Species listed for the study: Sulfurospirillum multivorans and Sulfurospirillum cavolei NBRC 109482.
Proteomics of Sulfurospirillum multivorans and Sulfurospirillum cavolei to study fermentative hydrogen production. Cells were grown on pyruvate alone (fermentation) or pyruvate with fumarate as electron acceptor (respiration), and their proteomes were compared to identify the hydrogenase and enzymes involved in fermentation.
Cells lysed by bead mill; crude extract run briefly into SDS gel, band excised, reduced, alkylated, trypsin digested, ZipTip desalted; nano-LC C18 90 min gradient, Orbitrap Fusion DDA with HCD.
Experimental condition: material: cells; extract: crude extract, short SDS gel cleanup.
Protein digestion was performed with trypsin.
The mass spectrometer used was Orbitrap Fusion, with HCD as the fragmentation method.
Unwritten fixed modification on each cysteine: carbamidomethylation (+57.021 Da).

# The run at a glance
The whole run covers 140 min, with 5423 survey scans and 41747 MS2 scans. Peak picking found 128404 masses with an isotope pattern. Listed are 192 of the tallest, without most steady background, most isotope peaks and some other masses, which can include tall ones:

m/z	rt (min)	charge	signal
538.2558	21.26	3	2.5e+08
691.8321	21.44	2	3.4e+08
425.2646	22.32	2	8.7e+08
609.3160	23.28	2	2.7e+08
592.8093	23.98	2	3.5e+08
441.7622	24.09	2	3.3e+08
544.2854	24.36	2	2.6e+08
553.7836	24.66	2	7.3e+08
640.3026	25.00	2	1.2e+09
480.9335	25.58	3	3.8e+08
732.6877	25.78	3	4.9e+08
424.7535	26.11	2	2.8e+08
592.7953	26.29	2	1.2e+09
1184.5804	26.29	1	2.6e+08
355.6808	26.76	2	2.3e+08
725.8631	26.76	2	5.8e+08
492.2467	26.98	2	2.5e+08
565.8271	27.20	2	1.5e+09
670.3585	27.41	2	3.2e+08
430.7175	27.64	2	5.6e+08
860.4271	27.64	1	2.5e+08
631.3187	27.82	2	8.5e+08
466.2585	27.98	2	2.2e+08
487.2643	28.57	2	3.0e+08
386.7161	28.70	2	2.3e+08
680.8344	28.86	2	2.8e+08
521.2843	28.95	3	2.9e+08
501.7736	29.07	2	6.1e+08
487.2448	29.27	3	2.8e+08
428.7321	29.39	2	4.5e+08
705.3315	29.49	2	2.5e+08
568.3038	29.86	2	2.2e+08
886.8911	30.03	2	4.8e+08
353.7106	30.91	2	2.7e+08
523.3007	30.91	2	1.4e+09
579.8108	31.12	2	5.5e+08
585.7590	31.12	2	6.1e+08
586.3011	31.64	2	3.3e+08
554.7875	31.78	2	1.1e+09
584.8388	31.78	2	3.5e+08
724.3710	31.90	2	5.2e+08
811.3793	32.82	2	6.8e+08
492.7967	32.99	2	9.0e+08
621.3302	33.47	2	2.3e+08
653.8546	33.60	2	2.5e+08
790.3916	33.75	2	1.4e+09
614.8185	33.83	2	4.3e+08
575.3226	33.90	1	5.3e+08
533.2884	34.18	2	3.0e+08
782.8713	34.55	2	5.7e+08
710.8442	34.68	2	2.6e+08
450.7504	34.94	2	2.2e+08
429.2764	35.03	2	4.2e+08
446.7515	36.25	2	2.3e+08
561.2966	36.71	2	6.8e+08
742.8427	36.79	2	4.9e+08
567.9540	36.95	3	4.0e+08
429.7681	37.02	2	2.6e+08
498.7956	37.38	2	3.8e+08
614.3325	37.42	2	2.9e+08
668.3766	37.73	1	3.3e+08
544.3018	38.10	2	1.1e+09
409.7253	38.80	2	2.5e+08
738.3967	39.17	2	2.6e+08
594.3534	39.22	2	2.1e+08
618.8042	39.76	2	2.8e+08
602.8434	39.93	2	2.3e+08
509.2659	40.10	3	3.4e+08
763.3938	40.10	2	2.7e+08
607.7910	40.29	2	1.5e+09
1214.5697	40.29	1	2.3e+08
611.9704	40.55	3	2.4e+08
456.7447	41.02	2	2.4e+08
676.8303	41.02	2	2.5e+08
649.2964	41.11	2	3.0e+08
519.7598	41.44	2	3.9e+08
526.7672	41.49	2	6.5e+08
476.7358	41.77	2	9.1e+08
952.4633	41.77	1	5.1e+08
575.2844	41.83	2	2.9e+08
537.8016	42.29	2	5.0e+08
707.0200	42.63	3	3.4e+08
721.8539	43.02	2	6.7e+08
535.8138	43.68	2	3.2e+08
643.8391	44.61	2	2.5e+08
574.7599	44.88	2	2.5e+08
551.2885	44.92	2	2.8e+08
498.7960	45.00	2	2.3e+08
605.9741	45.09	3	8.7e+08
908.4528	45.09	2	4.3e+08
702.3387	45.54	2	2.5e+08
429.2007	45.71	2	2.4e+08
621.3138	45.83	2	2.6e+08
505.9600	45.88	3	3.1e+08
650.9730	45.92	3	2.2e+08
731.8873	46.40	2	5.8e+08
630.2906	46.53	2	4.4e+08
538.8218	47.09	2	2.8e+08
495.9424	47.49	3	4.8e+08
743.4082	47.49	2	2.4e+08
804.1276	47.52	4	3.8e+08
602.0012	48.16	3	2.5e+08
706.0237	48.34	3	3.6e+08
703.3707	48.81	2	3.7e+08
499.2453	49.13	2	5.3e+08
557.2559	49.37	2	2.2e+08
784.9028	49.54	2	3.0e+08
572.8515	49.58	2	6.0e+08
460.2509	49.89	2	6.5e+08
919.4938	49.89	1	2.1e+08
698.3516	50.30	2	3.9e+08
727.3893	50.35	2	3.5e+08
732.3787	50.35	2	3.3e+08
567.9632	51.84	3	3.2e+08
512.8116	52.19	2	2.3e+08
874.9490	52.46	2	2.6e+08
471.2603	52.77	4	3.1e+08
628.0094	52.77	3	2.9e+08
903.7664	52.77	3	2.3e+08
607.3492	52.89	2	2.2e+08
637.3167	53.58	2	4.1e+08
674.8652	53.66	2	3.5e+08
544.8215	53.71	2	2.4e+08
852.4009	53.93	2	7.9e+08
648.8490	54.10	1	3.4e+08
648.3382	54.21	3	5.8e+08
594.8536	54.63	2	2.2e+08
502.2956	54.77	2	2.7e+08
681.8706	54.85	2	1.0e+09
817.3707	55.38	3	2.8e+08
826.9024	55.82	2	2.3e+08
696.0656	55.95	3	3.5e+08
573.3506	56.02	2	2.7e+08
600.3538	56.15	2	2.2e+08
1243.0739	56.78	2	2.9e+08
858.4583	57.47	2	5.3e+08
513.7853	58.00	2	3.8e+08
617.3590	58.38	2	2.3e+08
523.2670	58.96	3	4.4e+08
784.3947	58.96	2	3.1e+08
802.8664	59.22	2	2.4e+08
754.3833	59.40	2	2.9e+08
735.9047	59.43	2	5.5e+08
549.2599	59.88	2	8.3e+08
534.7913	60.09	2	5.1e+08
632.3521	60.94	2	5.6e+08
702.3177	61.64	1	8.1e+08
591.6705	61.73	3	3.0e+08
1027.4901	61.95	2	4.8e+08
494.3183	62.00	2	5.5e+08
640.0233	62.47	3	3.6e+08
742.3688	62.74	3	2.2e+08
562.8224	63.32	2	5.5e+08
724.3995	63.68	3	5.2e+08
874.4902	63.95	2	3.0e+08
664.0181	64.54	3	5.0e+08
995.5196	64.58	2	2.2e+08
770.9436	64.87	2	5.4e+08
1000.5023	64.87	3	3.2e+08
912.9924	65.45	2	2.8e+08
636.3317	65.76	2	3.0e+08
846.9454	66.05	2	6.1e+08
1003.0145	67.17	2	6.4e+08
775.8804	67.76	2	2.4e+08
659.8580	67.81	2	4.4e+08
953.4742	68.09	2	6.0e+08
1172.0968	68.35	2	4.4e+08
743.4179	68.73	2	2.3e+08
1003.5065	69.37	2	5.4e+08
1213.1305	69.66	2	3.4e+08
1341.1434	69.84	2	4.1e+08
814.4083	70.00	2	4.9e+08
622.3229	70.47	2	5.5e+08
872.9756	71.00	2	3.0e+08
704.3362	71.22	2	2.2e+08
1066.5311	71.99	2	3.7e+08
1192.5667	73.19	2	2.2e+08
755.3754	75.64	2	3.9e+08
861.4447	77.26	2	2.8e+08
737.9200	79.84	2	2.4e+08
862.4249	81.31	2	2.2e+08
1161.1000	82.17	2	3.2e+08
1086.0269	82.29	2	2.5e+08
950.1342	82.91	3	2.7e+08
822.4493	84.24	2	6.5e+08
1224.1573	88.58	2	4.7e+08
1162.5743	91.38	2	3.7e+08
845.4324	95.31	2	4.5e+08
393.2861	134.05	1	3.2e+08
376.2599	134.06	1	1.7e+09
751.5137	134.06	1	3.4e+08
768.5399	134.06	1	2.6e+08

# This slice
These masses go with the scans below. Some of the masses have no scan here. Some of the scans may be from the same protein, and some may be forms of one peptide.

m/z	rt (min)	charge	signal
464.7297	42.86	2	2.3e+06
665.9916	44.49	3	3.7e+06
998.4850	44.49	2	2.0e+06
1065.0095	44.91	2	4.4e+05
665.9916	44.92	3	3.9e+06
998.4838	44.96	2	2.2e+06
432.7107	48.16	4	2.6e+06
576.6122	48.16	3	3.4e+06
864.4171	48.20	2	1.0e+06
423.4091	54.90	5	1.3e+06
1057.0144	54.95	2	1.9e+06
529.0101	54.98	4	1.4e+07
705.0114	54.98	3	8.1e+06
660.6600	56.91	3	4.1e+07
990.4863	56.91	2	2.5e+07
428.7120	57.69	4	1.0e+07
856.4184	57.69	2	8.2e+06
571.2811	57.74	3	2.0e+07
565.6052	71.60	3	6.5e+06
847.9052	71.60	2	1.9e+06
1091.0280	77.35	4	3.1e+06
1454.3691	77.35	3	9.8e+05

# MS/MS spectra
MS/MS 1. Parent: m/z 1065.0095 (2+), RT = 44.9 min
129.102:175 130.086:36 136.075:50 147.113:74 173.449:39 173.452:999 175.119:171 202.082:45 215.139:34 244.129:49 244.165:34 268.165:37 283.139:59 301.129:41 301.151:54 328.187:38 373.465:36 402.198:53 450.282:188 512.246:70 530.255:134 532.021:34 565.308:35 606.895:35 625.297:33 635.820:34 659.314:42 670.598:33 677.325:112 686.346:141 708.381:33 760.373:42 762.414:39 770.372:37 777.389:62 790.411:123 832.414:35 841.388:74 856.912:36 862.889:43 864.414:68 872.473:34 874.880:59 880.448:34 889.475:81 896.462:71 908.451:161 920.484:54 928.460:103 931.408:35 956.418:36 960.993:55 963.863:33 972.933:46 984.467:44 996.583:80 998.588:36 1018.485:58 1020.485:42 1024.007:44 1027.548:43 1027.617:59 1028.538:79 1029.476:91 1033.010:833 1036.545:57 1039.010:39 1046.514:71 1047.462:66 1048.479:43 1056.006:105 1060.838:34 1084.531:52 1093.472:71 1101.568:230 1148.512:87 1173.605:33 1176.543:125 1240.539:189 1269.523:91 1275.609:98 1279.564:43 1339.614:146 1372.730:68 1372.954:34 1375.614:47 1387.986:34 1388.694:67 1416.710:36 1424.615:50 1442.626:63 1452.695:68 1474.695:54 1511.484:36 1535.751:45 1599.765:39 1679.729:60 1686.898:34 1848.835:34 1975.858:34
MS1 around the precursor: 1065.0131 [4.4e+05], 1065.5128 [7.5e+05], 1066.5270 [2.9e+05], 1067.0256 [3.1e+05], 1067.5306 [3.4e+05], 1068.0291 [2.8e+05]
Fragment annotation: y1 at 175.12, y3 at 450.28, y4 at 565.31, y6 at 841.39, y7 at 956.42, y8 at 1093.47, y9 at 1240.54, y10 at 1339.61, y11 at 1452.70, y12 at 1599.77, y13++ at 864.41, y14++ at 928.46, b4 at 402.20, b5 at 530.26, b6 at 677.33, b7 at 790.41, b8 at 889.48, b9 at 1036.55, b10 at 1173.61, b14 at 1679.73, y6-CH4SO at 777.39, y8-CH4SO at 1029.48, y9-CH4SO at 1176.54, y10-CH4SO at 1275.61, y11-CH4SO at 1388.69, y13-CH4SO++ at 832.41, y14-CH4SO++ at 896.46, y16-H2O++ at 1020.49, b5-H2O at 512.25, b6-H2O at 659.31, b11-H2O++ at 635.82, a7 at 762.41, p-CH4SO++ at 1033.01, p-H2O++ at 1056.01
Candidates:
* ASDKQFIVFHDM(ox)EDKFR (99%)

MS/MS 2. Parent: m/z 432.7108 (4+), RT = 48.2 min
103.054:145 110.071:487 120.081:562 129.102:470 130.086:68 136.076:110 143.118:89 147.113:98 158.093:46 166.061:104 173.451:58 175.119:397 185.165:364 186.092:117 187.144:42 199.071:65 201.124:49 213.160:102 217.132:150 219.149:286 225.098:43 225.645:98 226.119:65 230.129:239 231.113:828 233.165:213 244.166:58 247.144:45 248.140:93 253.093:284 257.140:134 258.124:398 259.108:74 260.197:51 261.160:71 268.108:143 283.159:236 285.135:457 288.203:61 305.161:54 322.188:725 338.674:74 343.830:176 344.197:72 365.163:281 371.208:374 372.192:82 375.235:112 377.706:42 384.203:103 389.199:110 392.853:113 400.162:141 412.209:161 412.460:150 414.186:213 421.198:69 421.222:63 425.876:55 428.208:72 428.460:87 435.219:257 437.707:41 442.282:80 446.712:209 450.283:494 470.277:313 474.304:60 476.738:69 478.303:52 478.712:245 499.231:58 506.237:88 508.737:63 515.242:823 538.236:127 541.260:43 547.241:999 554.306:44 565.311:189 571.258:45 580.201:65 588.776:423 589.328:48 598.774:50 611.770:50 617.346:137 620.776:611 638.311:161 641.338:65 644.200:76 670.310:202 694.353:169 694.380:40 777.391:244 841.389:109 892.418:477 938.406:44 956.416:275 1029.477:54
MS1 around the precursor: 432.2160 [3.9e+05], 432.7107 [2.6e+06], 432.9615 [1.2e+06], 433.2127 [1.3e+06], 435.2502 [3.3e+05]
Compared with scan 1, this peptide measures about 401.19 Da lighter. The peaks in common include that scan's y1, y3, y4, y6 and y7.
Fragment annotation: y1 at 175.12, y2 at 322.19, y3 at 450.28, y3++ at 225.65, y4 at 565.31, y4++ at 283.16, y5 at 694.35, y6 at 841.39, y6++ at 421.20, y7 at 956.42, y7++ at 478.71, y8++ at 547.24, y8+++ at 365.16, y9++ at 620.78, y9+++ at 414.19, y10++ at 670.31, y1-NH3 at 158.09, y2-NH3 at 305.16, y3-NH3++ at 217.13, y5-H2O++ at 338.67, y6-CH4SO at 777.39, y6-CH4SO++ at 389.20, y7-CH4SO at 892.42, y7-H2O at 938.41, y7-CH4SO++ at 446.71, y8-CH4SO at 1029.48, y8-CH4SO++ at 515.24, y8-H2O++ at 538.24, y9-CH4SO++ at 588.78, y9-H2O++ at 611.77, y10-CH4SO++ at 638.31, b2-H2O at 258.12, b2-NH3 at 259.11, b3-H2O at 371.21, b3-NH3 at 372.19, b4-H2O at 470.28, b5-H2O at 617.35, b6-H2O++ at 377.71, b7-H2O++ at 435.22, b8-H2O++ at 508.74, a2 at 248.14, p-H2O++++ at 428.21, p-NH3++++ at 428.46, int IV-CO at 185.17, int IV at 213.16, int VF-CO at 219.15, int HD-CO at 225.10, int FI-CO at 233.17, int VF at 247.14, int HD at 253.09, int FH-CO at 257.14, int FI at 261.16, int FH at 285.14, int VFH at 384.20, int FHD at 400.16, int VFHD at 499.23, immonium H at 110.07, immonium F at 120.08
Candidates:
* QFIVFHDM(ox)EDKFR (99%)

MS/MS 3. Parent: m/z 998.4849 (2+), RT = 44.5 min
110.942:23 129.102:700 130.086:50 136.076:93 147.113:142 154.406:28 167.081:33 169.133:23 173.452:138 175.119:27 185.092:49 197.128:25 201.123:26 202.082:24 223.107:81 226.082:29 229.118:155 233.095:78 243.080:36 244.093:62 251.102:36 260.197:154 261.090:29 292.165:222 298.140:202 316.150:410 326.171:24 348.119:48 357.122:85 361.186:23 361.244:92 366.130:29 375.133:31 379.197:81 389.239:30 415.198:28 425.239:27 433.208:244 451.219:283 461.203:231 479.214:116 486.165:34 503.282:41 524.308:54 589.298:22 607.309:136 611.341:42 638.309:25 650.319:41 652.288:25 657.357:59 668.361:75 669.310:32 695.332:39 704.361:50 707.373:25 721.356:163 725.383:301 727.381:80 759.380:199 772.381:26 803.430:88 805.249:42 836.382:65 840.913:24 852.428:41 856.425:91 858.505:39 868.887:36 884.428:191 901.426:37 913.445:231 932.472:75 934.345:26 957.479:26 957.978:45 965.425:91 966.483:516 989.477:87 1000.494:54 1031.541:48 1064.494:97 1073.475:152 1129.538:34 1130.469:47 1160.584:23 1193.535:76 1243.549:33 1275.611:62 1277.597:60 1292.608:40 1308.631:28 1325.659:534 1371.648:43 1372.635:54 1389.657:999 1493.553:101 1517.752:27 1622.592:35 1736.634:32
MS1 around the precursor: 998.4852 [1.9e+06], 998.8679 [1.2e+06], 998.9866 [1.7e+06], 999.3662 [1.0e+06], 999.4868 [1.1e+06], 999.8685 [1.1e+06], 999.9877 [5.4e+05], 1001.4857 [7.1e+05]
Fragment annotation: y1 at 147.11, y2 at 260.20, y3 at 389.24, y4 at 503.28, y5 at 650.32, y6 at 721.36, y7 at 836.38, y8 at 965.43, y9 at 1064.49, y10 at 1193.54, y11 at 1292.61, y12 at 1389.66, y12++ at 695.33, y13 at 1517.75, y13++ at 759.38, y14++ at 840.91, y15++ at 884.43, b2 at 229.12, b3 at 316.15, b4 at 479.21, b5 at 607.31, b6 at 704.36, b7 at 803.43, b8 at 932.47, b9 at 1031.54, b10 at 1160.58, b11 at 1275.61, b11++ at 638.31, b15++ at 868.89, y1-H2O at 129.10, y1-NH3 at 130.09, y6-CH4SO at 657.36, y7-CH4SO at 772.38, y8-CH4SO at 901.43, y9-CH4SO at 1000.49, y10-CH4SO at 1129.54, y12-CH4SO at 1325.66, y12-H2O at 1371.65, y12-NH3 at 1372.64, y13-CH4SO++ at 727.38, y15-CH4SO++ at 852.43, b3-H2O at 298.14, b4-H2O at 461.20, b5-H2O at 589.30, a2 at 201.12, a4 at 451.22, p-CH4SO++ at 966.48, p-H2O++ at 989.48, int PV-CO at 169.13, int PV at 197.13, int SY-CO at 223.11, int NE-H2O at 226.08, int NE at 244.09, int SY at 251.10, int YK at 292.17, int PVE at 326.17, int DSY-H2O at 348.12, int SYK-H2O at 361.19, int DSY at 366.13, int SYK at 379.20, int PVEV at 425.24, int PVEVED at 669.31, immonium Y at 136.08
Candidates:
* LDSYKPVEVEDAM(ox)NELK (99%)

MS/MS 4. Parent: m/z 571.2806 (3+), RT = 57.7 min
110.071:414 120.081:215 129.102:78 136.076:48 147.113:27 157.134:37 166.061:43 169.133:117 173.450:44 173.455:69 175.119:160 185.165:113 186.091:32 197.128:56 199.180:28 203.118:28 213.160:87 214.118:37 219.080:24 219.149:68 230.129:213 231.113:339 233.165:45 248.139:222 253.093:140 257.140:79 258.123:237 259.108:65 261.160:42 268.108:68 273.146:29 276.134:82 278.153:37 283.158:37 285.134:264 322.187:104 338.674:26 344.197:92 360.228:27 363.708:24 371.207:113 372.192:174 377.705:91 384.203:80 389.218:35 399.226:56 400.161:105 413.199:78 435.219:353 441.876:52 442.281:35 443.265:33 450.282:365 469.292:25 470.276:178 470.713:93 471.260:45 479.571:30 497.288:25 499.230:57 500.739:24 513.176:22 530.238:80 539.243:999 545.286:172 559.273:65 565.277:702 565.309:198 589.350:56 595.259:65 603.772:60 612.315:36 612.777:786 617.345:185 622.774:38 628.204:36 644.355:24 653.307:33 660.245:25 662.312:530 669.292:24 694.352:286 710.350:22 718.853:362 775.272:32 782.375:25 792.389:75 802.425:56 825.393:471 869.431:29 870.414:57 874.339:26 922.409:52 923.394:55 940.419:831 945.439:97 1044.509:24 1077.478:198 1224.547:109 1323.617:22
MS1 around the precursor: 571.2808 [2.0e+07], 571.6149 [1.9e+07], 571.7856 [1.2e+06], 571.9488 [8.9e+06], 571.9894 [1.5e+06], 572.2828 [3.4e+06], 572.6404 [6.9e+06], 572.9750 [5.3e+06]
Against scan 2, this peptide measures about 15.99 Da lighter. Shared peaks include scan 2's y1, y2, y3, y4, y4++ and y5. Shifted by that mass, divided by the ion's charge: that scan's y6 to 825.39, y6++ to 413.20, y7 to 940.42, y7++ to 470.71, y8++ to 539.24.
Fragment annotation: y1 at 175.12, y2 at 322.19, y3 at 450.28, y4 at 565.31, y4++ at 283.16, y5 at 694.35, y6 at 825.39, y6++ at 413.20, y7 at 940.42, y7++ at 470.71, y8 at 1077.48, y8++ at 539.24, y9 at 1224.55, y9++ at 612.78, y10 at 1323.62, y10++ at 662.31, y10+++ at 441.88, y11++ at 718.85, y11+++ at 479.57, y12++ at 792.39, b2 at 276.13, b3 at 389.22, y5-H2O++ at 338.67, y7-H2O at 922.41, y7-NH3 at 923.39, y8-H2O++ at 530.24, y9-H2O++ at 603.77, y10-H2O++ at 653.31, b2-H2O at 258.12, b2-NH3 at 259.11, b3-H2O at 371.21, b3-NH3 at 372.19, b4-H2O at 470.28, b4-NH3 at 471.26, b5-H2O at 617.35, b6-H2O++ at 377.71, b7-H2O at 869.43, b7-NH3 at 870.41, b7-H2O++ at 435.22, b8-H2O++ at 500.74, b10-H2O++ at 622.77, a2 at 248.14, p-H2O+++ at 565.28, int IV-CO at 185.17, int IV at 213.16, int FI-CO at 233.17, int HD at 253.09, int FH-CO at 257.14, int FI at 261.16, int FH at 285.13, int FIV at 360.23, int VFH at 384.20, int FHD at 400.16, int IVFH at 497.29, int VFHD at 499.23, int HDME at 513.18, immonium H at 110.07, immonium F at 120.08
Candidates:
* QFIVFHDMEDKFR (99%)

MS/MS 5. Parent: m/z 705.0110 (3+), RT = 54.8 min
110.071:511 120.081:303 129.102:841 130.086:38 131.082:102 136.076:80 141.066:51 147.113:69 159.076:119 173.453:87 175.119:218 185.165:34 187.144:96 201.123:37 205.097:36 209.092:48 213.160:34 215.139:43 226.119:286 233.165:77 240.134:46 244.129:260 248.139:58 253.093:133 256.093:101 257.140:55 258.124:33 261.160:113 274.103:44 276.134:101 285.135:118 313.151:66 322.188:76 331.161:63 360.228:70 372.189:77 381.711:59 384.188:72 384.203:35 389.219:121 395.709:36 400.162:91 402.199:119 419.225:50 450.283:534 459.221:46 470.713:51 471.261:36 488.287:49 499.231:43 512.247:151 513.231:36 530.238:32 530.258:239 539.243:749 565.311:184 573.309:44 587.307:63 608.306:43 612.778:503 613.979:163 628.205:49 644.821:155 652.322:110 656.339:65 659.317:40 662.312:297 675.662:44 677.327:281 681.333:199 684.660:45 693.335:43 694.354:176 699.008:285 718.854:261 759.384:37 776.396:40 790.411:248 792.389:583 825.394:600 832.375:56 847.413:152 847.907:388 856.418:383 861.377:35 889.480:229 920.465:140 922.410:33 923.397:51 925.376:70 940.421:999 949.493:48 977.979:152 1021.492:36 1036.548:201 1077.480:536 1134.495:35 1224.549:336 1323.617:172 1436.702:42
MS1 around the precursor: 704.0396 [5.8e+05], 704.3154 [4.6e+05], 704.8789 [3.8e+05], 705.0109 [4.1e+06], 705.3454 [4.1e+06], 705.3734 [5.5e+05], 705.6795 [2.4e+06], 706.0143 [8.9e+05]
Compared with scan 1, the neutral mass is about 15.99 Da lighter. Shared peaks include that scan's b5, b6, b7, b8, b9, y1, y3 and y4. Moved by the same mass: that scan's y6 to 825.39, y7 to 940.42, y8 to 1077.48, y9 to 1224.55, y10 to 1323.62.
Fragment annotation: y1 at 175.12, y2 at 322.19, y3 at 450.28, y4 at 565.31, y5 at 694.35, y6 at 825.39, y7 at 940.42, y7++ at 470.71, y8 at 1077.48, y8++ at 539.24, y9 at 1224.55, y9++ at 612.78, y10 at 1323.62, y10++ at 662.31, y11 at 1436.70, y11++ at 718.85, y12++ at 792.39, y13++ at 856.42, y14++ at 920.47, y14+++ at 613.98, y15++ at 977.98, y15+++ at 652.32, y16++ at 1021.49, y16+++ at 681.33, b2 at 159.08, b3 at 274.10, b4 at 402.20, b5 at 530.26, b6 at 677.33, b7 at 790.41, b7++ at 395.71, b8 at 889.48, b9 at 1036.55, b10++ at 587.31, b11++ at 644.82, b14++ at 832.38, y7-H2O at 922.41, y7-NH3 at 923.40, y8-H2O++ at 530.24, y13-H2O++ at 847.41, y13-NH3++ at 847.91, b2-H2O at 141.07, b3-H2O at 256.09, b4-H2O at 384.19, b5-H2O at 512.25, b5-NH3 at 513.23, b6-H2O at 659.32, a2 at 131.08, p-H2O+++ at 699.01, int IV-CO at 185.17, int IV at 213.16, int FI-CO at 233.17, int DK at 244.13, int QF-CO at 248.14, int HD at 253.09, int FH-CO at 257.14, int FI at 261.16, int QF at 276.13, int FH at 285.14, int SDK-H2O at 313.15, int SDK at 331.16, int FIV at 360.23, int DKQ at 372.19, int VFH at 384.20, int QFI at 389.22, int FHD at 400.16, int SDKQ at 459.22, int QFIV at 488.29, int VFHD at 499.23, immonium H at 110.07, immonium F at 120.08
Candidates:
* ASDKQFIVFHDMEDKFR (99%)

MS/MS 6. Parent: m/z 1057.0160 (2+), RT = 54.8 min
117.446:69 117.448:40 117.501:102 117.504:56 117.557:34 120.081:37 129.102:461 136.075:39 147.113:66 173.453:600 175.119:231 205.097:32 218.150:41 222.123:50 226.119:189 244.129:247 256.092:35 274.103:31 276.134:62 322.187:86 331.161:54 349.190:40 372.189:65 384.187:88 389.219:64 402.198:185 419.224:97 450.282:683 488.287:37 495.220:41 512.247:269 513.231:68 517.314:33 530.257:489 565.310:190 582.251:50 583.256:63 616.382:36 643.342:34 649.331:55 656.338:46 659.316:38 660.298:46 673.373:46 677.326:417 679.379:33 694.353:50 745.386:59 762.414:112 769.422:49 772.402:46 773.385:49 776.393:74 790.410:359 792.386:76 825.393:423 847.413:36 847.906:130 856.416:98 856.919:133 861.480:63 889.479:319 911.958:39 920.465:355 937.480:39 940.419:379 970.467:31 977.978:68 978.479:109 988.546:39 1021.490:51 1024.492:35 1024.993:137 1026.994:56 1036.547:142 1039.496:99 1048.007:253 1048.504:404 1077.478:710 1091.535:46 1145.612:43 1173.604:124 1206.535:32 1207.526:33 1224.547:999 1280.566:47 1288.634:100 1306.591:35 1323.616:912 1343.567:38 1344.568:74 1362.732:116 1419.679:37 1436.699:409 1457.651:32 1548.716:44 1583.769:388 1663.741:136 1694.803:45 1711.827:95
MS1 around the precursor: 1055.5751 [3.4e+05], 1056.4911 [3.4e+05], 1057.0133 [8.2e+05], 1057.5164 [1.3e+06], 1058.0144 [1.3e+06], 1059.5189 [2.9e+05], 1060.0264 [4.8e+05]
The same neutral mass as scan 5, at another charge and at about the same time. The peaks in common include that scan's y9, y10, y11, y12++, y13++, y14++, y15++ and y16++.
Fragment annotation: y1 at 175.12, y2 at 322.19, y3 at 450.28, y4 at 565.31, y5 at 694.35, y6 at 825.39, y7 at 940.42, y8 at 1077.48, y9 at 1224.55, y10 at 1323.62, y11 at 1436.70, y12 at 1583.77, y12++ at 792.39, y13 at 1711.83, y13++ at 856.42, y14++ at 920.47, y15++ at 977.98, y16++ at 1021.49, b3 at 274.10, b4 at 402.20, b5 at 530.26, b6 at 677.33, b7 at 790.41, b8 at 889.48, b9 at 1036.55, b10 at 1173.60, b11 at 1288.63, b12 at 1419.68, b13 at 1548.72, b14 at 1663.74, y9-H2O at 1206.54, y9-NH3 at 1207.53, y10-NH3 at 1306.59, y13-NH3 at 1694.80, y13-H2O++ at 847.41, y13-NH3++ at 847.91, y14-NH3++ at 911.96, b3-H2O at 256.09, b4-H2O at 384.19, b5-H2O at 512.25, b5-NH3 at 513.23, b6-H2O at 659.32, b6-NH3 at 660.30, b7-H2O at 772.40, b7-NH3 at 773.39, a6 at 649.33, a7 at 762.41, a8 at 861.48, a10 at 1145.61, p-H2O++ at 1048.01, p-NH3++ at 1048.50, int DK at 244.13, int QF at 276.13, int SDK at 331.16, int DKQ at 372.19, int QFI at 389.22, int QFIV at 488.29, int KQFI at 517.31, immonium F at 120.08, y13++ iso1 at 856.92, y15++ iso1 at 978.48
Candidates:
* ASDKQFIVFHDMEDKFR (99%)

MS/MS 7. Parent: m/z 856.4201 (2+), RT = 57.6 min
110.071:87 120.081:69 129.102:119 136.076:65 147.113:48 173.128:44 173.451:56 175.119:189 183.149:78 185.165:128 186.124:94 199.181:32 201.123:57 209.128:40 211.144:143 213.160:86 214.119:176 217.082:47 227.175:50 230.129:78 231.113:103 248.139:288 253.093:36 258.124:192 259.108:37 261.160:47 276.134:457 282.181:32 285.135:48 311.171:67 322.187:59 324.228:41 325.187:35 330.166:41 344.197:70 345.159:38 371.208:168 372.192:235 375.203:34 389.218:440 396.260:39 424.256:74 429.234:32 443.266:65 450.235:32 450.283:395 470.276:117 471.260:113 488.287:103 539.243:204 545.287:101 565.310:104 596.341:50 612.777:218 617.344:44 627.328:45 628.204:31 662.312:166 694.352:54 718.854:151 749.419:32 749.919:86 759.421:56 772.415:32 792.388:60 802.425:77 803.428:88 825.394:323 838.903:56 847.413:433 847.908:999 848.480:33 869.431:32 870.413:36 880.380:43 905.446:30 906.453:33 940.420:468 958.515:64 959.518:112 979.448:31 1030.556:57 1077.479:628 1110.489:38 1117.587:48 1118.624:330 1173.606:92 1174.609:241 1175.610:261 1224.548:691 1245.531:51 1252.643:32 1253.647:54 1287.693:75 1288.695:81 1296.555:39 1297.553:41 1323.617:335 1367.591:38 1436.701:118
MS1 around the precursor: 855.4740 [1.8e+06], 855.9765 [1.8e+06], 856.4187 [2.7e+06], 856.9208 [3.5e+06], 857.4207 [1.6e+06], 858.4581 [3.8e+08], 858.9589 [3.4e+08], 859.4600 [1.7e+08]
Same neutral mass as scan 4, at another charge and at about the same time. Shared peaks include that scan's y8, y8++, y9, y9++, y10, y10++, y11++ and y12++.
Fragment annotation: y1 at 175.12, y2 at 322.19, y3 at 450.28, y4 at 565.31, y5 at 694.35, y6 at 825.39, y7 at 940.42, y8 at 1077.48, y8++ at 539.24, y9 at 1224.55, y9++ at 612.78, y10 at 1323.62, y10++ at 662.31, y11 at 1436.70, y11++ at 718.85, y12++ at 792.39, b2 at 276.13, b3 at 389.22, b4 at 488.29, b6 at 772.42, b2-H2O at 258.12, b2-NH3 at 259.11, b3-H2O at 371.21, b3-NH3 at 372.19, b4-H2O at 470.28, b4-NH3 at 471.26, b5-H2O at 617.34, b7-H2O at 869.43, b7-NH3 at 870.41, b10-NH3 at 1245.53, a2 at 248.14, p-H2O++ at 847.41, p-NH3++ at 847.91, int IV-CO at 185.17, int IV at 213.16, int HD at 253.09, int FI at 261.16, int FH at 285.14, immonium H at 110.07, immonium F at 120.08
Candidates:
* QFIVFHDMEDKFR (99%)
Another precursor seems to contribute: VNPLIGSAGVSAVPMAAR/2 at m/z 855.47, with b2 at 214.12, b3 at 311.17, b4 at 424.26, y5 at 545.29, y8 at 802.43, y10 at 958.52, y13 at 1173.61

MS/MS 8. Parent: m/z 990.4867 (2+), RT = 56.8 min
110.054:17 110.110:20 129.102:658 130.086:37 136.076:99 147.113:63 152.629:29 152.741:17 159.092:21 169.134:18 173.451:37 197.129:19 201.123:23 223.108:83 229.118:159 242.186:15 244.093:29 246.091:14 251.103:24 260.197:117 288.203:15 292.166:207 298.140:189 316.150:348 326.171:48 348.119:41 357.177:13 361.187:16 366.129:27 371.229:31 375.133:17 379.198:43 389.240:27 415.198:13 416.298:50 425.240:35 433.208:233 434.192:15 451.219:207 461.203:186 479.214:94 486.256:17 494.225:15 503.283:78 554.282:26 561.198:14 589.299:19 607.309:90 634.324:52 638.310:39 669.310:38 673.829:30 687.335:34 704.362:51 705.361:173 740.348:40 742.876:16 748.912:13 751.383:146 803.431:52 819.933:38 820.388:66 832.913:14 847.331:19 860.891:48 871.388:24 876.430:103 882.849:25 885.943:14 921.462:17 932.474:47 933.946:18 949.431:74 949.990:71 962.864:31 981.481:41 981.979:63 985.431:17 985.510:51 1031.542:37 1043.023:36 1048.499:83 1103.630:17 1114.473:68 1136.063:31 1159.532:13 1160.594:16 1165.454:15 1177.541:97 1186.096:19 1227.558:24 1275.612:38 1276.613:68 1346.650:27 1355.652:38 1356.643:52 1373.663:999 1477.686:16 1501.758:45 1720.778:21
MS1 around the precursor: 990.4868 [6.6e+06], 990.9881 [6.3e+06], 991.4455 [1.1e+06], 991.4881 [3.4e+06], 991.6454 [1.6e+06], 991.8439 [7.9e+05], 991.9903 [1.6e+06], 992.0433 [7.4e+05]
Against scan 3, this peptide measures about 16.00 Da lighter. The peaks in common include that scan's b9, b10, b11, b11++, y1, y2, y3 and y4. Shifted by that mass, divided by the ion's charge: that scan's b15++ to 860.89, y5 to 634.32, y6 to 705.36, y7 to 820.39, y8 to 949.43.
Fragment annotation: y1 at 147.11, y2 at 260.20, y3 at 389.24, y4 at 503.28, y5 at 634.32, y6 at 705.36, y7 at 820.39, y8 at 949.43, y9 at 1048.50, y10 at 1177.54, y11 at 1276.61, y12 at 1373.66, y12++ at 687.34, y13 at 1501.76, y13++ at 751.38, y14++ at 832.91, y15++ at 876.43, y16++ at 933.95, b2 at 229.12, b3 at 316.15, b4 at 479.21, b5 at 607.31, b6 at 704.36, b7 at 803.43, b8 at 932.47, b9 at 1031.54, b10 at 1160.59, b11 at 1275.61, b11++ at 638.31, b12 at 1346.65, b12++ at 673.83, b13 at 1477.69, b15 at 1720.78, b15++ at 860.89, y1-H2O at 129.10, y1-NH3 at 130.09, y2-H2O at 242.19, y3-H2O at 371.23, y4-NH3 at 486.26, y10-H2O at 1159.53, y12-H2O at 1355.65, y12-NH3 at 1356.64, y13-NH3++ at 742.88, b3-H2O at 298.14, b4-H2O at 461.20, b5-H2O at 589.30, a2 at 201.12, a4 at 451.22, p-H2O++ at 981.48, p-NH3++ at 981.98, int PV-CO at 169.13, int PV at 197.13, int SY-CO at 223.11, int NE at 244.09, int MN at 246.09, int SY at 251.10, int YK at 292.17, int PVE at 326.17, int DSY-H2O at 348.12, int NEL at 357.18, int SYK-H2O at 361.19, int DSY at 366.13, int MNE at 375.13, int SYK at 379.20, int PVEV at 425.24, int DSYK at 494.23, int PVEVE at 554.28, int PVEVED at 669.31, immonium Y at 136.08
Candidates:
* LDSYKPVEVEDAMNELK (99%)

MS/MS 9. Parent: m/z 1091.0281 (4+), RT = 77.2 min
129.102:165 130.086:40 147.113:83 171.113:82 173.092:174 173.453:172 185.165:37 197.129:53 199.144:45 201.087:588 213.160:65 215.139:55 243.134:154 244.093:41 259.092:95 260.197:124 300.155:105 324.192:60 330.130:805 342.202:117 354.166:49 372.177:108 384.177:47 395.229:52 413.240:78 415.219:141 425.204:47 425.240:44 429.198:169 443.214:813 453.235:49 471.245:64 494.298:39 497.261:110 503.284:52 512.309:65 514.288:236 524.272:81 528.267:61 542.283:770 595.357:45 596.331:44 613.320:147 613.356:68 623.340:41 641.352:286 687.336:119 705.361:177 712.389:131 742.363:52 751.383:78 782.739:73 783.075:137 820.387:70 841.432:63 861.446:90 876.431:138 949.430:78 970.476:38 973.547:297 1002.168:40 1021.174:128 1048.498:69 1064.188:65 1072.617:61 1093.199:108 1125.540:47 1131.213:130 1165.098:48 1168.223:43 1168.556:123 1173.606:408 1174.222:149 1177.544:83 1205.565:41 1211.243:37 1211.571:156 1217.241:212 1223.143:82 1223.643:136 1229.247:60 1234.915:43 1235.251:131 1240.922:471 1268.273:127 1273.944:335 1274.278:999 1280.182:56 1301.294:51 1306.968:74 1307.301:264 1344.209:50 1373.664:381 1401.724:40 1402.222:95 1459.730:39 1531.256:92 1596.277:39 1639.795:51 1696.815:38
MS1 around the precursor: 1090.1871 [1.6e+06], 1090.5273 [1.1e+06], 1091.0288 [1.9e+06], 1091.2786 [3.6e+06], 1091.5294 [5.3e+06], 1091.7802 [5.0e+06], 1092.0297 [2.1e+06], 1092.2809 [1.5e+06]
Relative to scan 8, this peptide measures about 2381.12 Da heavier. Shared peaks include scan 8's y7, y8, y9, y10, y12, y12++, y13++ and y15++.
Fragment annotation: y1 at 147.11, y2 at 260.20, y4 at 503.28, y6 at 705.36, y7 at 820.39, y8 at 949.43, y9 at 1048.50, y10 at 1177.54, y12 at 1373.66, y12++ at 687.34, y13++ at 751.38, y15++ at 876.43, y20++ at 1173.61, y20+++ at 782.74, y21++ at 1223.14, y23++ at 1344.21, y24++ at 1401.72, y26+++ at 1002.17, y27++ at 1531.26, y27+++ at 1021.17, y28+++ at 1064.19, y29+++ at 1093.20, y30+++ at 1131.21, y31+++ at 1174.22, y32+++ at 1217.24, y33+++ at 1240.92, y34+++ at 1273.94, y35+++ at 1306.97, b2 at 201.09, b3 at 330.13, b4 at 443.21, b5 at 542.28, b6 at 641.35, b7 at 712.39, b8 at 841.43, b9 at 970.48, y1-H2O at 129.10, y1-NH3 at 130.09, y20-NH3++ at 1165.10, b4-H2O at 425.20, b5-H2O at 524.27, b6-H2O at 623.34, a2 at 173.09, a4 at 415.22, a5 at 514.29, a6 at 613.36, int VA at 171.11, int LV-CO at 185.17, int VP at 197.13, int VV at 199.14, int LV at 213.16, int EL-CO at 215.14, int EL at 243.13, int EN at 244.09, int EE at 259.09, int VAE at 300.16, int ELV-H2O at 324.19, int ELV at 342.20, int EEL-H2O at 354.17, int EEL at 372.18, int PVEV at 425.24, int VAEE at 429.20, int EELV at 471.25, int PIRLD at 595.36, y20+++ iso1 at 783.08, y21++ iso1 at 1223.64, y34+++ iso1 at 1274.28, y35+++ iso1 at 1307.30, y24++ iso1 at 1402.22
Candidates:
* AEELVVAEENSEGSDDEIVPIRLDSYKPVEVEDAMNELK (99%)

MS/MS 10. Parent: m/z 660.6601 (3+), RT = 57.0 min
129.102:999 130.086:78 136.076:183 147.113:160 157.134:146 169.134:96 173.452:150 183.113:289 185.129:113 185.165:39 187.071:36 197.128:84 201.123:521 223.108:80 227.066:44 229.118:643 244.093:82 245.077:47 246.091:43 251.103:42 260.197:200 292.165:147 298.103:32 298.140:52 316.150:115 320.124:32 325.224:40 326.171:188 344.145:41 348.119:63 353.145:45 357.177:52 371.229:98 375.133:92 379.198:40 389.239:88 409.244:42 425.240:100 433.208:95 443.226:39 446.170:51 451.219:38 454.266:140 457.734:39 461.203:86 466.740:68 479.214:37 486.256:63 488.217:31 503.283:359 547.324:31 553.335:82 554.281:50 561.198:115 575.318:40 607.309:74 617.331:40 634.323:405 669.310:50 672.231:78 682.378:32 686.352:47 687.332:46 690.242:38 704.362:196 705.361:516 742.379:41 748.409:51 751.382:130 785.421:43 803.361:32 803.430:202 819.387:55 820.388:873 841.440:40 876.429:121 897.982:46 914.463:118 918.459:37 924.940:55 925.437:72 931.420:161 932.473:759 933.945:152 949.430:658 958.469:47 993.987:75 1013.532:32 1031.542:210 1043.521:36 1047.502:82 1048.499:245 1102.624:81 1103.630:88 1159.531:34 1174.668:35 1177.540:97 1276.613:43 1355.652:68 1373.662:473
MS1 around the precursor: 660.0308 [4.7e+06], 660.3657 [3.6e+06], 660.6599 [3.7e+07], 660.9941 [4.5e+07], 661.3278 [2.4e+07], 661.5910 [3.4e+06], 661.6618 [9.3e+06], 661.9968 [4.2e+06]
The same neutral mass as scan 8, at another charge and at about the same time. The peaks in common include that scan's y9, y10, y11, y12, y12++, y13++, y15++ and y16++.
Fragment annotation: y1 at 147.11, y2 at 260.20, y3 at 389.24, y4 at 503.28, y5 at 634.32, y6 at 705.36, y7 at 820.39, y8 at 949.43, y9 at 1048.50, y10 at 1177.54, y11 at 1276.61, y12 at 1373.66, y12++ at 687.33, y13++ at 751.38, y15++ at 876.43, y16++ at 933.95, b2 at 229.12, b3 at 316.15, b4 at 479.21, b5 at 607.31, b6 at 704.36, b7 at 803.43, b8 at 932.47, b8++ at 466.74, b9 at 1031.54, y1-H2O at 129.10, y1-NH3 at 130.09, y3-H2O at 371.23, y4-NH3 at 486.26, y7-NH3 at 803.36, y8-H2O at 931.42, y10-H2O at 1159.53, y12-H2O at 1355.65, y13-H2O++ at 742.38, y16-H2O++ at 924.94, y16-NH3++ at 925.44, b3-H2O at 298.14, b4-H2O at 461.20, b6-H2O at 686.35, b7-H2O at 785.42, b8-H2O at 914.46, b8-H2O++ at 457.73, b9-H2O at 1013.53, a2 at 201.12, a4 at 451.22, int PV-CO at 169.13, int DA at 187.07, int PV at 197.13, int SY-CO at 223.11, int ED-H2O at 227.07, int NE at 244.09, int ED at 245.08, int MN at 246.09, int SY at 251.10, int YK at 292.17, int KPV at 325.22, int PVE at 326.17, int VED at 344.15, int NEL at 357.18, int MNE at 375.13, int SYK at 379.20, int PVEV at 425.24, int AMNE at 446.17, int KPVE at 454.27, int MNEL at 488.22, int PVEVE at 554.28, int PVEVED at 669.31, immonium Y at 136.08
Candidates:
* LDSYKPVEVEDAMNELK (99%)

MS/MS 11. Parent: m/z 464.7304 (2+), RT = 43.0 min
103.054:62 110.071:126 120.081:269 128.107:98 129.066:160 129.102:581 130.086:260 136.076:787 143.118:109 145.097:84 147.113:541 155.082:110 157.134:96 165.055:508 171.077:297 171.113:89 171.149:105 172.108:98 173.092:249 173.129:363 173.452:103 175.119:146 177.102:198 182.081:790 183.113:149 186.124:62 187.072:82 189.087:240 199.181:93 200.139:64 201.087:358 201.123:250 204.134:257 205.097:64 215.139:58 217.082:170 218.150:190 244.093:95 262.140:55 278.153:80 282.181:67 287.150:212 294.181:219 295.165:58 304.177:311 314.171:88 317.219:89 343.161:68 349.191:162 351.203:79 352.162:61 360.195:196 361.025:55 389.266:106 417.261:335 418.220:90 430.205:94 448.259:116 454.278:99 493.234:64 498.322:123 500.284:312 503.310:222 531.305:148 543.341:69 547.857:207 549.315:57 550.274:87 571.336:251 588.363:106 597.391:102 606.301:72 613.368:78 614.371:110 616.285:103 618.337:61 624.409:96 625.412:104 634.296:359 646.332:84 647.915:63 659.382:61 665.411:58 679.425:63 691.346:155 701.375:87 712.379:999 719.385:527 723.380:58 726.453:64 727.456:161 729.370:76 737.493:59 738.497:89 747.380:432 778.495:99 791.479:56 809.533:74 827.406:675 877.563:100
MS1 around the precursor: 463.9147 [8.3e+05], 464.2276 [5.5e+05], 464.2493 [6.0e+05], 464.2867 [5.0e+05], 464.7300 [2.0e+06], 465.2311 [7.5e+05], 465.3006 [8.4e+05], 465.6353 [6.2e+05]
Fragment annotation: y1 at 182.08, y2 at 295.17, y6 at 712.38, y7 at 827.41, b2 at 217.08, b4 at 430.21, b6 at 634.30, b7 at 747.38, b6-H2O at 616.29, b7-H2O at 729.37, a2 at 189.09, a6 at 606.30, a7 at 719.39, int GRFG at 418.22, immonium F at 120.08, immonium Y at 136.08
Candidates:
* TDGRFGLY (98%)

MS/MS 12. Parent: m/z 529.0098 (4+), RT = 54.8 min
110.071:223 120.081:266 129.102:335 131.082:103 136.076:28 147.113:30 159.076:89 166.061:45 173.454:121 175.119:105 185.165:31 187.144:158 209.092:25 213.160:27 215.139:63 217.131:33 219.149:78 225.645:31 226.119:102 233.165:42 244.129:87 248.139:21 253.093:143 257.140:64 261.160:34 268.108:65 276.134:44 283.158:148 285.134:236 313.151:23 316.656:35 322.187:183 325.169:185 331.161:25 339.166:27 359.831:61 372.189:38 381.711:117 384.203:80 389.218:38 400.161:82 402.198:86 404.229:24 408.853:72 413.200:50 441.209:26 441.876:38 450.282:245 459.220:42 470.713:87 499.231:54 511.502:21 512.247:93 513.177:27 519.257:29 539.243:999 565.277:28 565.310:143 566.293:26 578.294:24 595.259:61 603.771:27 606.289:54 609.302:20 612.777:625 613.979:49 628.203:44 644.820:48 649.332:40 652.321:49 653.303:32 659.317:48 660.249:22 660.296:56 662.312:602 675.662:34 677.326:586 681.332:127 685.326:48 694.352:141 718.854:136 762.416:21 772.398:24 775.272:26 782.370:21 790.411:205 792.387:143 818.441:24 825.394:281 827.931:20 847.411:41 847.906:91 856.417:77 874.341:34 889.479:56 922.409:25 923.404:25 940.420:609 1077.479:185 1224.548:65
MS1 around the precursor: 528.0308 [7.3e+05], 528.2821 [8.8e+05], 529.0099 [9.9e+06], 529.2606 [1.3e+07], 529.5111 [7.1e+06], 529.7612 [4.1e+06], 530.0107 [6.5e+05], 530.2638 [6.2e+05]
The same neutral mass as scan 5, in a different charge state and at about the same time. Shared peaks include scan 5's y9++, y10++, y11++, y12++, y13++, y14+++, y15+++ and y16+++.
Fragment annotation: y1 at 175.12, y2 at 322.19, y3 at 450.28, y3++ at 225.65, y4 at 565.31, y4++ at 283.16, y5 at 694.35, y6 at 825.39, y6++ at 413.20, y7 at 940.42, y7++ at 470.71, y8 at 1077.48, y8++ at 539.24, y8+++ at 359.83, y9 at 1224.55, y9++ at 612.78, y9+++ at 408.85, y10++ at 662.31, y10+++ at 441.88, y11++ at 718.85, y12++ at 792.39, y13++ at 856.42, y14+++ at 613.98, y15+++ at 652.32, y16+++ at 681.33, b2 at 159.08, b4 at 402.20, b6 at 677.33, b6++ at 339.17, b7 at 790.41, b8 at 889.48, b11++ at 644.82, y3-NH3++ at 217.13, y7-H2O at 922.41, y9-H2O++ at 603.77, y10-H2O++ at 653.30, y13-H2O++ at 847.41, y13-NH3++ at 847.91, b5-H2O at 512.25, b6-H2O at 659.32, b6-NH3 at 660.30, b7-H2O at 772.40, a2 at 131.08, a6 at 649.33, a7 at 762.42, int IV-CO at 185.17, int IV at 213.16, int FI-CO at 233.17, int DK at 244.13, int QF-CO at 248.14, int HD at 253.09, int FH-CO at 257.14, int FI at 261.16, int QF at 276.13, int FH at 285.13, int SDK-H2O at 313.15, int SDK at 331.16, int DKQ at 372.19, int VFH at 384.20, int QFI at 389.22, int FHD at 400.16, int KQF at 404.23, int SDKQ at 459.22, int VFHD at 499.23, int HDME at 513.18, int DKQF at 519.26, immonium H at 110.07, immonium F at 120.08
Candidates:
* ASDKQFIVFHDMEDKFR (99%)

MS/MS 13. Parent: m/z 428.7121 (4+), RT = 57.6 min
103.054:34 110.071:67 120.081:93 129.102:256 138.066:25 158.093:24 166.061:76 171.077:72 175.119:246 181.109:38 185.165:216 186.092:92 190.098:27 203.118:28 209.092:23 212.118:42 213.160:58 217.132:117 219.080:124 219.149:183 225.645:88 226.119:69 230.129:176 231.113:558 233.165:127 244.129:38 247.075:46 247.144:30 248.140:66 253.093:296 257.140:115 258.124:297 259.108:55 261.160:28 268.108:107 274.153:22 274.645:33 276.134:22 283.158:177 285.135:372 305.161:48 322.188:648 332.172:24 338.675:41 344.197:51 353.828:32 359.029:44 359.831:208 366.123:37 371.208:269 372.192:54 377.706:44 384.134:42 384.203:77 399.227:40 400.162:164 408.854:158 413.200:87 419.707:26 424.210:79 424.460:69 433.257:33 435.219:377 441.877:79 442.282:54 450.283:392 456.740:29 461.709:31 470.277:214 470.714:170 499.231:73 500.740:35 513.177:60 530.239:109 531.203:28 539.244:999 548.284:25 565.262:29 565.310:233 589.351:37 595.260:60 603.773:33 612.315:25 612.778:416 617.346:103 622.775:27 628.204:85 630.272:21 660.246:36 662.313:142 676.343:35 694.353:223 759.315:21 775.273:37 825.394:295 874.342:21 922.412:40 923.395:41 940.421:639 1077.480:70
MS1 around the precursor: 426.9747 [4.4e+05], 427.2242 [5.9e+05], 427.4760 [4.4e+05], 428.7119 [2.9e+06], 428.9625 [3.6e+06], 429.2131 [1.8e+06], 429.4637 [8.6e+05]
The same neutral mass as scan 4, in a different charge state and at about the same time. The peaks in common include that scan's y6++, y7, y7++, y8, y8++, y9++, y10++ and y10+++.
Fragment annotation: y1 at 175.12, y2 at 322.19, y3 at 450.28, y3++ at 225.65, y4 at 565.31, y4++ at 283.16, y5 at 694.35, y6 at 825.39, y6++ at 413.20, y7 at 940.42, y7++ at 470.71, y8 at 1077.48, y8++ at 539.24, y8+++ at 359.83, y9++ at 612.78, y9+++ at 408.85, y10++ at 662.31, y10+++ at 441.88, b2 at 276.13, y1-NH3 at 158.09, y2-NH3 at 305.16, y3-NH3 at 433.26, y3-NH3++ at 217.13, y4-NH3 at 548.28, y4-H2O++ at 274.15, y4-NH3++ at 274.65, y5-H2O at 676.34, y5-H2O++ at 338.68, y7-H2O at 922.41, y7-NH3 at 923.40, y7-H2O++ at 461.71, y8-H2O++ at 530.24, y9-H2O++ at 603.77, b2-H2O at 258.12, b2-NH3 at 259.11, b3-H2O at 371.21, b3-NH3 at 372.19, b4-H2O at 470.28, b5-H2O at 617.35, b6-H2O++ at 377.71, b7-H2O++ at 435.22, b8-H2O++ at 500.74, b9-H2O++ at 565.26, b10-H2O++ at 622.78, a2 at 248.14, p-H2O++++ at 424.21, p-NH3++++ at 424.46, int IV-CO at 185.17, int IV at 213.16, int DM-CO at 219.08, int VF-CO at 219.15, int FI-CO at 233.17, int DK at 244.13, int DM at 247.08, int VF at 247.14, int HD at 253.09, int FH-CO at 257.14, int FI at 261.16, int FH at 285.14, int HDM at 384.13, int VFH at 384.20, int FHD at 400.16, int VFHD at 499.23, int HDME at 513.18, int FHDM at 531.20, immonium H at 110.07, immonium F at 120.08
Candidates:
* QFIVFHDMEDKFR (99%)

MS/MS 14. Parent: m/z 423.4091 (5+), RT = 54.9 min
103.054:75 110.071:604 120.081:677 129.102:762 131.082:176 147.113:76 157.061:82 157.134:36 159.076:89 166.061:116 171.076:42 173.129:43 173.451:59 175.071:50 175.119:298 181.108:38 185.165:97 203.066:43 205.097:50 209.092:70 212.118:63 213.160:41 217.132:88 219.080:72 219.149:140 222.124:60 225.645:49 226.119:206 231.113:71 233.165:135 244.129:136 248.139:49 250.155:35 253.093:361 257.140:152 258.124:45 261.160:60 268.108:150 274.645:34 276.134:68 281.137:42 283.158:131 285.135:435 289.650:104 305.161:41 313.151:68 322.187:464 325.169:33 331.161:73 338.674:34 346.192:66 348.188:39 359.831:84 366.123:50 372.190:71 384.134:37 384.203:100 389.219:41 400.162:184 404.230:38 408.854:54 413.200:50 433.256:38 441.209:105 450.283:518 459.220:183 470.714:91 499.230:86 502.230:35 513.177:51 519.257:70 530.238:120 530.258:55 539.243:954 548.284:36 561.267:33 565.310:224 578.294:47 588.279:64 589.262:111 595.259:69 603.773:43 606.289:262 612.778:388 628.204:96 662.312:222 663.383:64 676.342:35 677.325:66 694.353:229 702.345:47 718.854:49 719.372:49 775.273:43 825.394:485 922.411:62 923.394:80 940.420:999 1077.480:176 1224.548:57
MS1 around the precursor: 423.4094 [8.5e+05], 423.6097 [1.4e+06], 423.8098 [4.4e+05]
Same neutral mass as scan 12, in a different charge state and at about the same time. The peaks in common include that scan's y8, y8++, y8+++, y9, y9++, y9+++, y10++ and y11++.
Fragment annotation: y1 at 175.12, y2 at 322.19, y3 at 450.28, y3++ at 225.65, y4 at 565.31, y4++ at 283.16, y5 at 694.35, y6 at 825.39, y6++ at 413.20, y7 at 940.42, y7++ at 470.71, y8 at 1077.48, y8++ at 539.24, y8+++ at 359.83, y9 at 1224.55, y9++ at 612.78, y9+++ at 408.85, y10++ at 662.31, y11++ at 718.85, b2 at 159.08, b5 at 530.26, b6 at 677.33, y2-NH3 at 305.16, y3-NH3 at 433.26, y3-NH3++ at 217.13, y4-NH3 at 548.28, y4-NH3++ at 274.65, y5-H2O at 676.34, y5-H2O++ at 338.67, y7-H2O at 922.41, y7-NH3 at 923.39, y8-H2O++ at 530.24, y9-H2O++ at 603.77, a2 at 131.08, int SD-CO at 175.07, int IV-CO at 185.17, int SD at 203.07, int IV at 213.16, int FI-CO at 233.17, int DK at 244.13, int QF-CO at 248.14, int HD at 253.09, int FH-CO at 257.14, int FI at 261.16, int QF at 276.13, int FH at 285.14, int SDK-H2O at 313.15, int SDK at 331.16, int DKQ at 372.19, int HDM at 384.13, int VFH at 384.20, int QFI at 389.22, int FHD at 400.16, int KQF at 404.23, int SDKQ at 459.22, int VFHD at 499.23, int HDME at 513.18, int DKQF at 519.26, immonium H at 110.07, immonium F at 120.08
Candidates:
* ASDKQFIVFHDMEDKFR (99%)

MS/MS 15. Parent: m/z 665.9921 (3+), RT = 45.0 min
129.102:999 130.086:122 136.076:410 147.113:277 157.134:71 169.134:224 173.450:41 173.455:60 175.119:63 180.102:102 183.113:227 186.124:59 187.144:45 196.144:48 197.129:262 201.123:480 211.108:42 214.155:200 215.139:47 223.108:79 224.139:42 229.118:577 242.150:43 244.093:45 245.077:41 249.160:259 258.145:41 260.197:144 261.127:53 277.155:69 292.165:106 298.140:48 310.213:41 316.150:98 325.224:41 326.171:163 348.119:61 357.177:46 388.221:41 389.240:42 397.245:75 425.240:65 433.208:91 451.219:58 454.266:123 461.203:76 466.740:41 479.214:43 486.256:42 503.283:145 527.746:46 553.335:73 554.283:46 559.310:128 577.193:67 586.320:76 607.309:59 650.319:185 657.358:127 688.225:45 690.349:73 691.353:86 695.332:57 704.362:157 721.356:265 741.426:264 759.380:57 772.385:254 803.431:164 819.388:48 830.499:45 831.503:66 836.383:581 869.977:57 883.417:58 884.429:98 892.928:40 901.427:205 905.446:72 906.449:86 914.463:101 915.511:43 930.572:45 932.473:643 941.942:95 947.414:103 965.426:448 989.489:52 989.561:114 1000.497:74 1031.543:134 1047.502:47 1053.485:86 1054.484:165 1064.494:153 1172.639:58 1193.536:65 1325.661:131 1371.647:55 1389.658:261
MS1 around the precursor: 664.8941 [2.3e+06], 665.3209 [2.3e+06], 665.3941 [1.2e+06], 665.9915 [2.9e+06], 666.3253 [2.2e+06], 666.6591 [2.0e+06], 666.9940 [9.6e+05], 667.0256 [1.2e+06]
The same neutral mass as scan 3, in a different charge state and at about the same time. Recurring here: that scan's y7, y8, y9, y10, y12, y12++, y13++ and y15++.
Fragment annotation: y1 at 147.11, y2 at 260.20, y3 at 389.24, y4 at 503.28, y5 at 650.32, y6 at 721.36, y7 at 836.38, y8 at 965.43, y9 at 1064.49, y10 at 1193.54, y12 at 1389.66, y12++ at 695.33, y13++ at 759.38, y15++ at 884.43, y16++ at 941.94, b2 at 229.12, b3 at 316.15, b4 at 479.21, b5 at 607.31, b6 at 704.36, b7 at 803.43, b8 at 932.47, b8++ at 466.74, b9 at 1031.54, y1-H2O at 129.10, y1-NH3 at 130.09, y4-NH3 at 486.26, y5-CH4SO at 586.32, y6-CH4SO at 657.36, y7-CH4SO at 772.39, y8-CH4SO at 901.43, y8-H2O at 947.41, y9-CH4SO at 1000.50, y12-CH4SO at 1325.66, y12-H2O at 1371.65, b2-H2O at 211.11, b3-H2O at 298.14, b4-H2O at 461.20, b8-H2O at 914.46, a2 at 201.12, a4 at 451.22, int PV-CO at 169.13, int PV at 197.13, int NE at 244.09, int ED at 245.08, int YK at 292.17, int KPV at 325.22, int PVE at 326.17, int NEL at 357.18, int PVEV at 425.24, int KPVE at 454.27, int PVEVE at 554.28, immonium Y at 136.08
Candidates:
* LDSYKPVEVEDAM(ox)NELK (99%)

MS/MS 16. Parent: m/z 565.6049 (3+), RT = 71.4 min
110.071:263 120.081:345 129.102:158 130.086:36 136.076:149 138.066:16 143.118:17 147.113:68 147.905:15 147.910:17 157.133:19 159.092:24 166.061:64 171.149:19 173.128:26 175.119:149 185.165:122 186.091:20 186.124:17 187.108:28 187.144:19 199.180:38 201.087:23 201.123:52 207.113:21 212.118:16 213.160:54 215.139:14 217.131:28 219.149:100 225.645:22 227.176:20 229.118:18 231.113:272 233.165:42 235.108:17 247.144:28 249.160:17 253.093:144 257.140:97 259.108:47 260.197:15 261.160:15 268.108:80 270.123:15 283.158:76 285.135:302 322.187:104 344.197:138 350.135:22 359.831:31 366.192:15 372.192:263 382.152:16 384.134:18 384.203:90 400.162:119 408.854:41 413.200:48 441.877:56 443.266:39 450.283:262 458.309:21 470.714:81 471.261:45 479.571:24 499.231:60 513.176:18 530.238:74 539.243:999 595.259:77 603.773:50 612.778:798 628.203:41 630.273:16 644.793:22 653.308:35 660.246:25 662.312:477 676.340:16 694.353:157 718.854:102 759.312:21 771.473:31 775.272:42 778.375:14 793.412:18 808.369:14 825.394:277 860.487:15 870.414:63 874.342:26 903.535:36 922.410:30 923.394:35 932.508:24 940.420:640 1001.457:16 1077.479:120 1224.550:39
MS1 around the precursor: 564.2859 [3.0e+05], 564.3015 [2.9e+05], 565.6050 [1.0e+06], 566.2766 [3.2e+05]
Against scan 13, this peptide measures about 17.03 Da lighter. Recurring here: scan 13's y6++, y7, y7++, y8, y8++, y9++, y10++ and y10+++. Moved by the same mass: that scan's b2 to 259.11.
Fragment annotation: y1 at 175.12, y2 at 322.19, y3 at 450.28, y3++ at 225.65, y4++ at 283.16, y5 at 694.35, y6 at 825.39, y6++ at 413.20, y7 at 940.42, y7++ at 470.71, y8 at 1077.48, y8++ at 539.24, y9 at 1224.55, y9++ at 612.78, y10++ at 662.31, y10+++ at 441.88, y11++ at 718.85, y11+++ at 479.57, b2 at 259.11, b3 at 372.19, b4 at 471.26, b7 at 870.41, b8 at 1001.46, y3-NH3++ at 217.13, y5-H2O at 676.34, y6-NH3 at 808.37, y7-H2O at 922.41, y7-NH3 at 923.39, y8-H2O++ at 530.24, y9-H2O++ at 603.77, y10-H2O++ at 653.31, a2 at 231.11, a3 at 344.20, a4 at 443.27, int IV-CO at 185.17, int IV at 213.16, int VF-CO at 219.15, int FI-CO at 233.17, int VF at 247.14, int HD at 253.09, int FH-CO at 257.14, int FI at 261.16, int FH at 285.14, int HDM at 384.13, int VFH at 384.20, int FHD at 400.16, int VFHD at 499.23, int HDME at 513.18, immonium H at 110.07, immonium F at 120.08
Candidates:
* (pyro)-QFIVFHDMEDKFR (99%)

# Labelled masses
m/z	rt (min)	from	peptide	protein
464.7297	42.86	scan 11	TDGRFGLY	Ribosome hibernation promoting factor (A0AA86DZ36)
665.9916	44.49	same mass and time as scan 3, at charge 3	LDSYKPVEVEDAM(ox)NELK	Ribosome hibernation promoting factor (A0AA86DZ36)
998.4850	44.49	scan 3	LDSYKPVEVEDAM(ox)NELK	Ribosome hibernation promoting factor (A0AA86DZ36)
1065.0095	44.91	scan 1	ASDKQFIVFHDM(ox)EDKFR	Ribosome hibernation promoting factor (A0AA86DZ36)
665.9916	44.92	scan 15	LDSYKPVEVEDAM(ox)NELK	Ribosome hibernation promoting factor (A0AA86DZ36)
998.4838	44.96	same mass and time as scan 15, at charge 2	LDSYKPVEVEDAM(ox)NELK	Ribosome hibernation promoting factor (A0AA86DZ36)
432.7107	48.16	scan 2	QFIVFHDM(ox)EDKFR	Ribosome hibernation promoting factor (A0AA86DZ36)
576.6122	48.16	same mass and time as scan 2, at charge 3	QFIVFHDM(ox)EDKFR	Ribosome hibernation promoting factor (A0AA86DZ36)
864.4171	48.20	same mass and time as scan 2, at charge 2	QFIVFHDM(ox)EDKFR	Ribosome hibernation promoting factor (A0AA86DZ36)
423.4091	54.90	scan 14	ASDKQFIVFHDMEDKFR	Ribosome hibernation promoting factor (A0AA86DZ36)
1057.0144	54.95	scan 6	ASDKQFIVFHDMEDKFR	Ribosome hibernation promoting factor (A0AA86DZ36)
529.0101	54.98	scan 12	ASDKQFIVFHDMEDKFR	Ribosome hibernation promoting factor (A0AA86DZ36)
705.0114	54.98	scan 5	ASDKQFIVFHDMEDKFR	Ribosome hibernation promoting factor (A0AA86DZ36)
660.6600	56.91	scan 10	LDSYKPVEVEDAMNELK	Ribosome hibernation promoting factor (A0AA86DZ36)
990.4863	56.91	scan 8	LDSYKPVEVEDAMNELK	Ribosome hibernation promoting factor (A0AA86DZ36)
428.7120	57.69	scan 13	QFIVFHDMEDKFR	Ribosome hibernation promoting factor (A0AA86DZ36)
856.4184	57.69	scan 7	QFIVFHDMEDKFR	Ribosome hibernation promoting factor (A0AA86DZ36)
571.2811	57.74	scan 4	QFIVFHDMEDKFR	Ribosome hibernation promoting factor (A0AA86DZ36)
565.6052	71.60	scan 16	(pyro)-QFIVFHDMEDKFR	Ribosome hibernation promoting factor (A0AA86DZ36)
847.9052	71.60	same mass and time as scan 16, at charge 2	(pyro)-QFIVFHDMEDKFR	Ribosome hibernation promoting factor (A0AA86DZ36)
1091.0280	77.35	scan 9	AEELVVAEENSEGSDDEIVPIRLDSYKPVEVEDAMNELK	Ribosome hibernation promoting factor (A0AA86DZ36)
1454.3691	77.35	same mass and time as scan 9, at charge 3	AEELVVAEENSEGSDDEIVPIRLDSYKPVEVEDAMNELK	Ribosome hibernation promoting factor (A0AA86DZ36)

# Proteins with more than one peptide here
- Scans 1, 2, 3, 4, 5, 6, 7, 8, 9, 10, 11, 12, 13, 14, 15 and 16: 5 peptides of Ribosome hibernation promoting factor (SMUL_1089, A0AA86DZ36). These scans cover residues 102-157 and 163-170 of its 170 residues.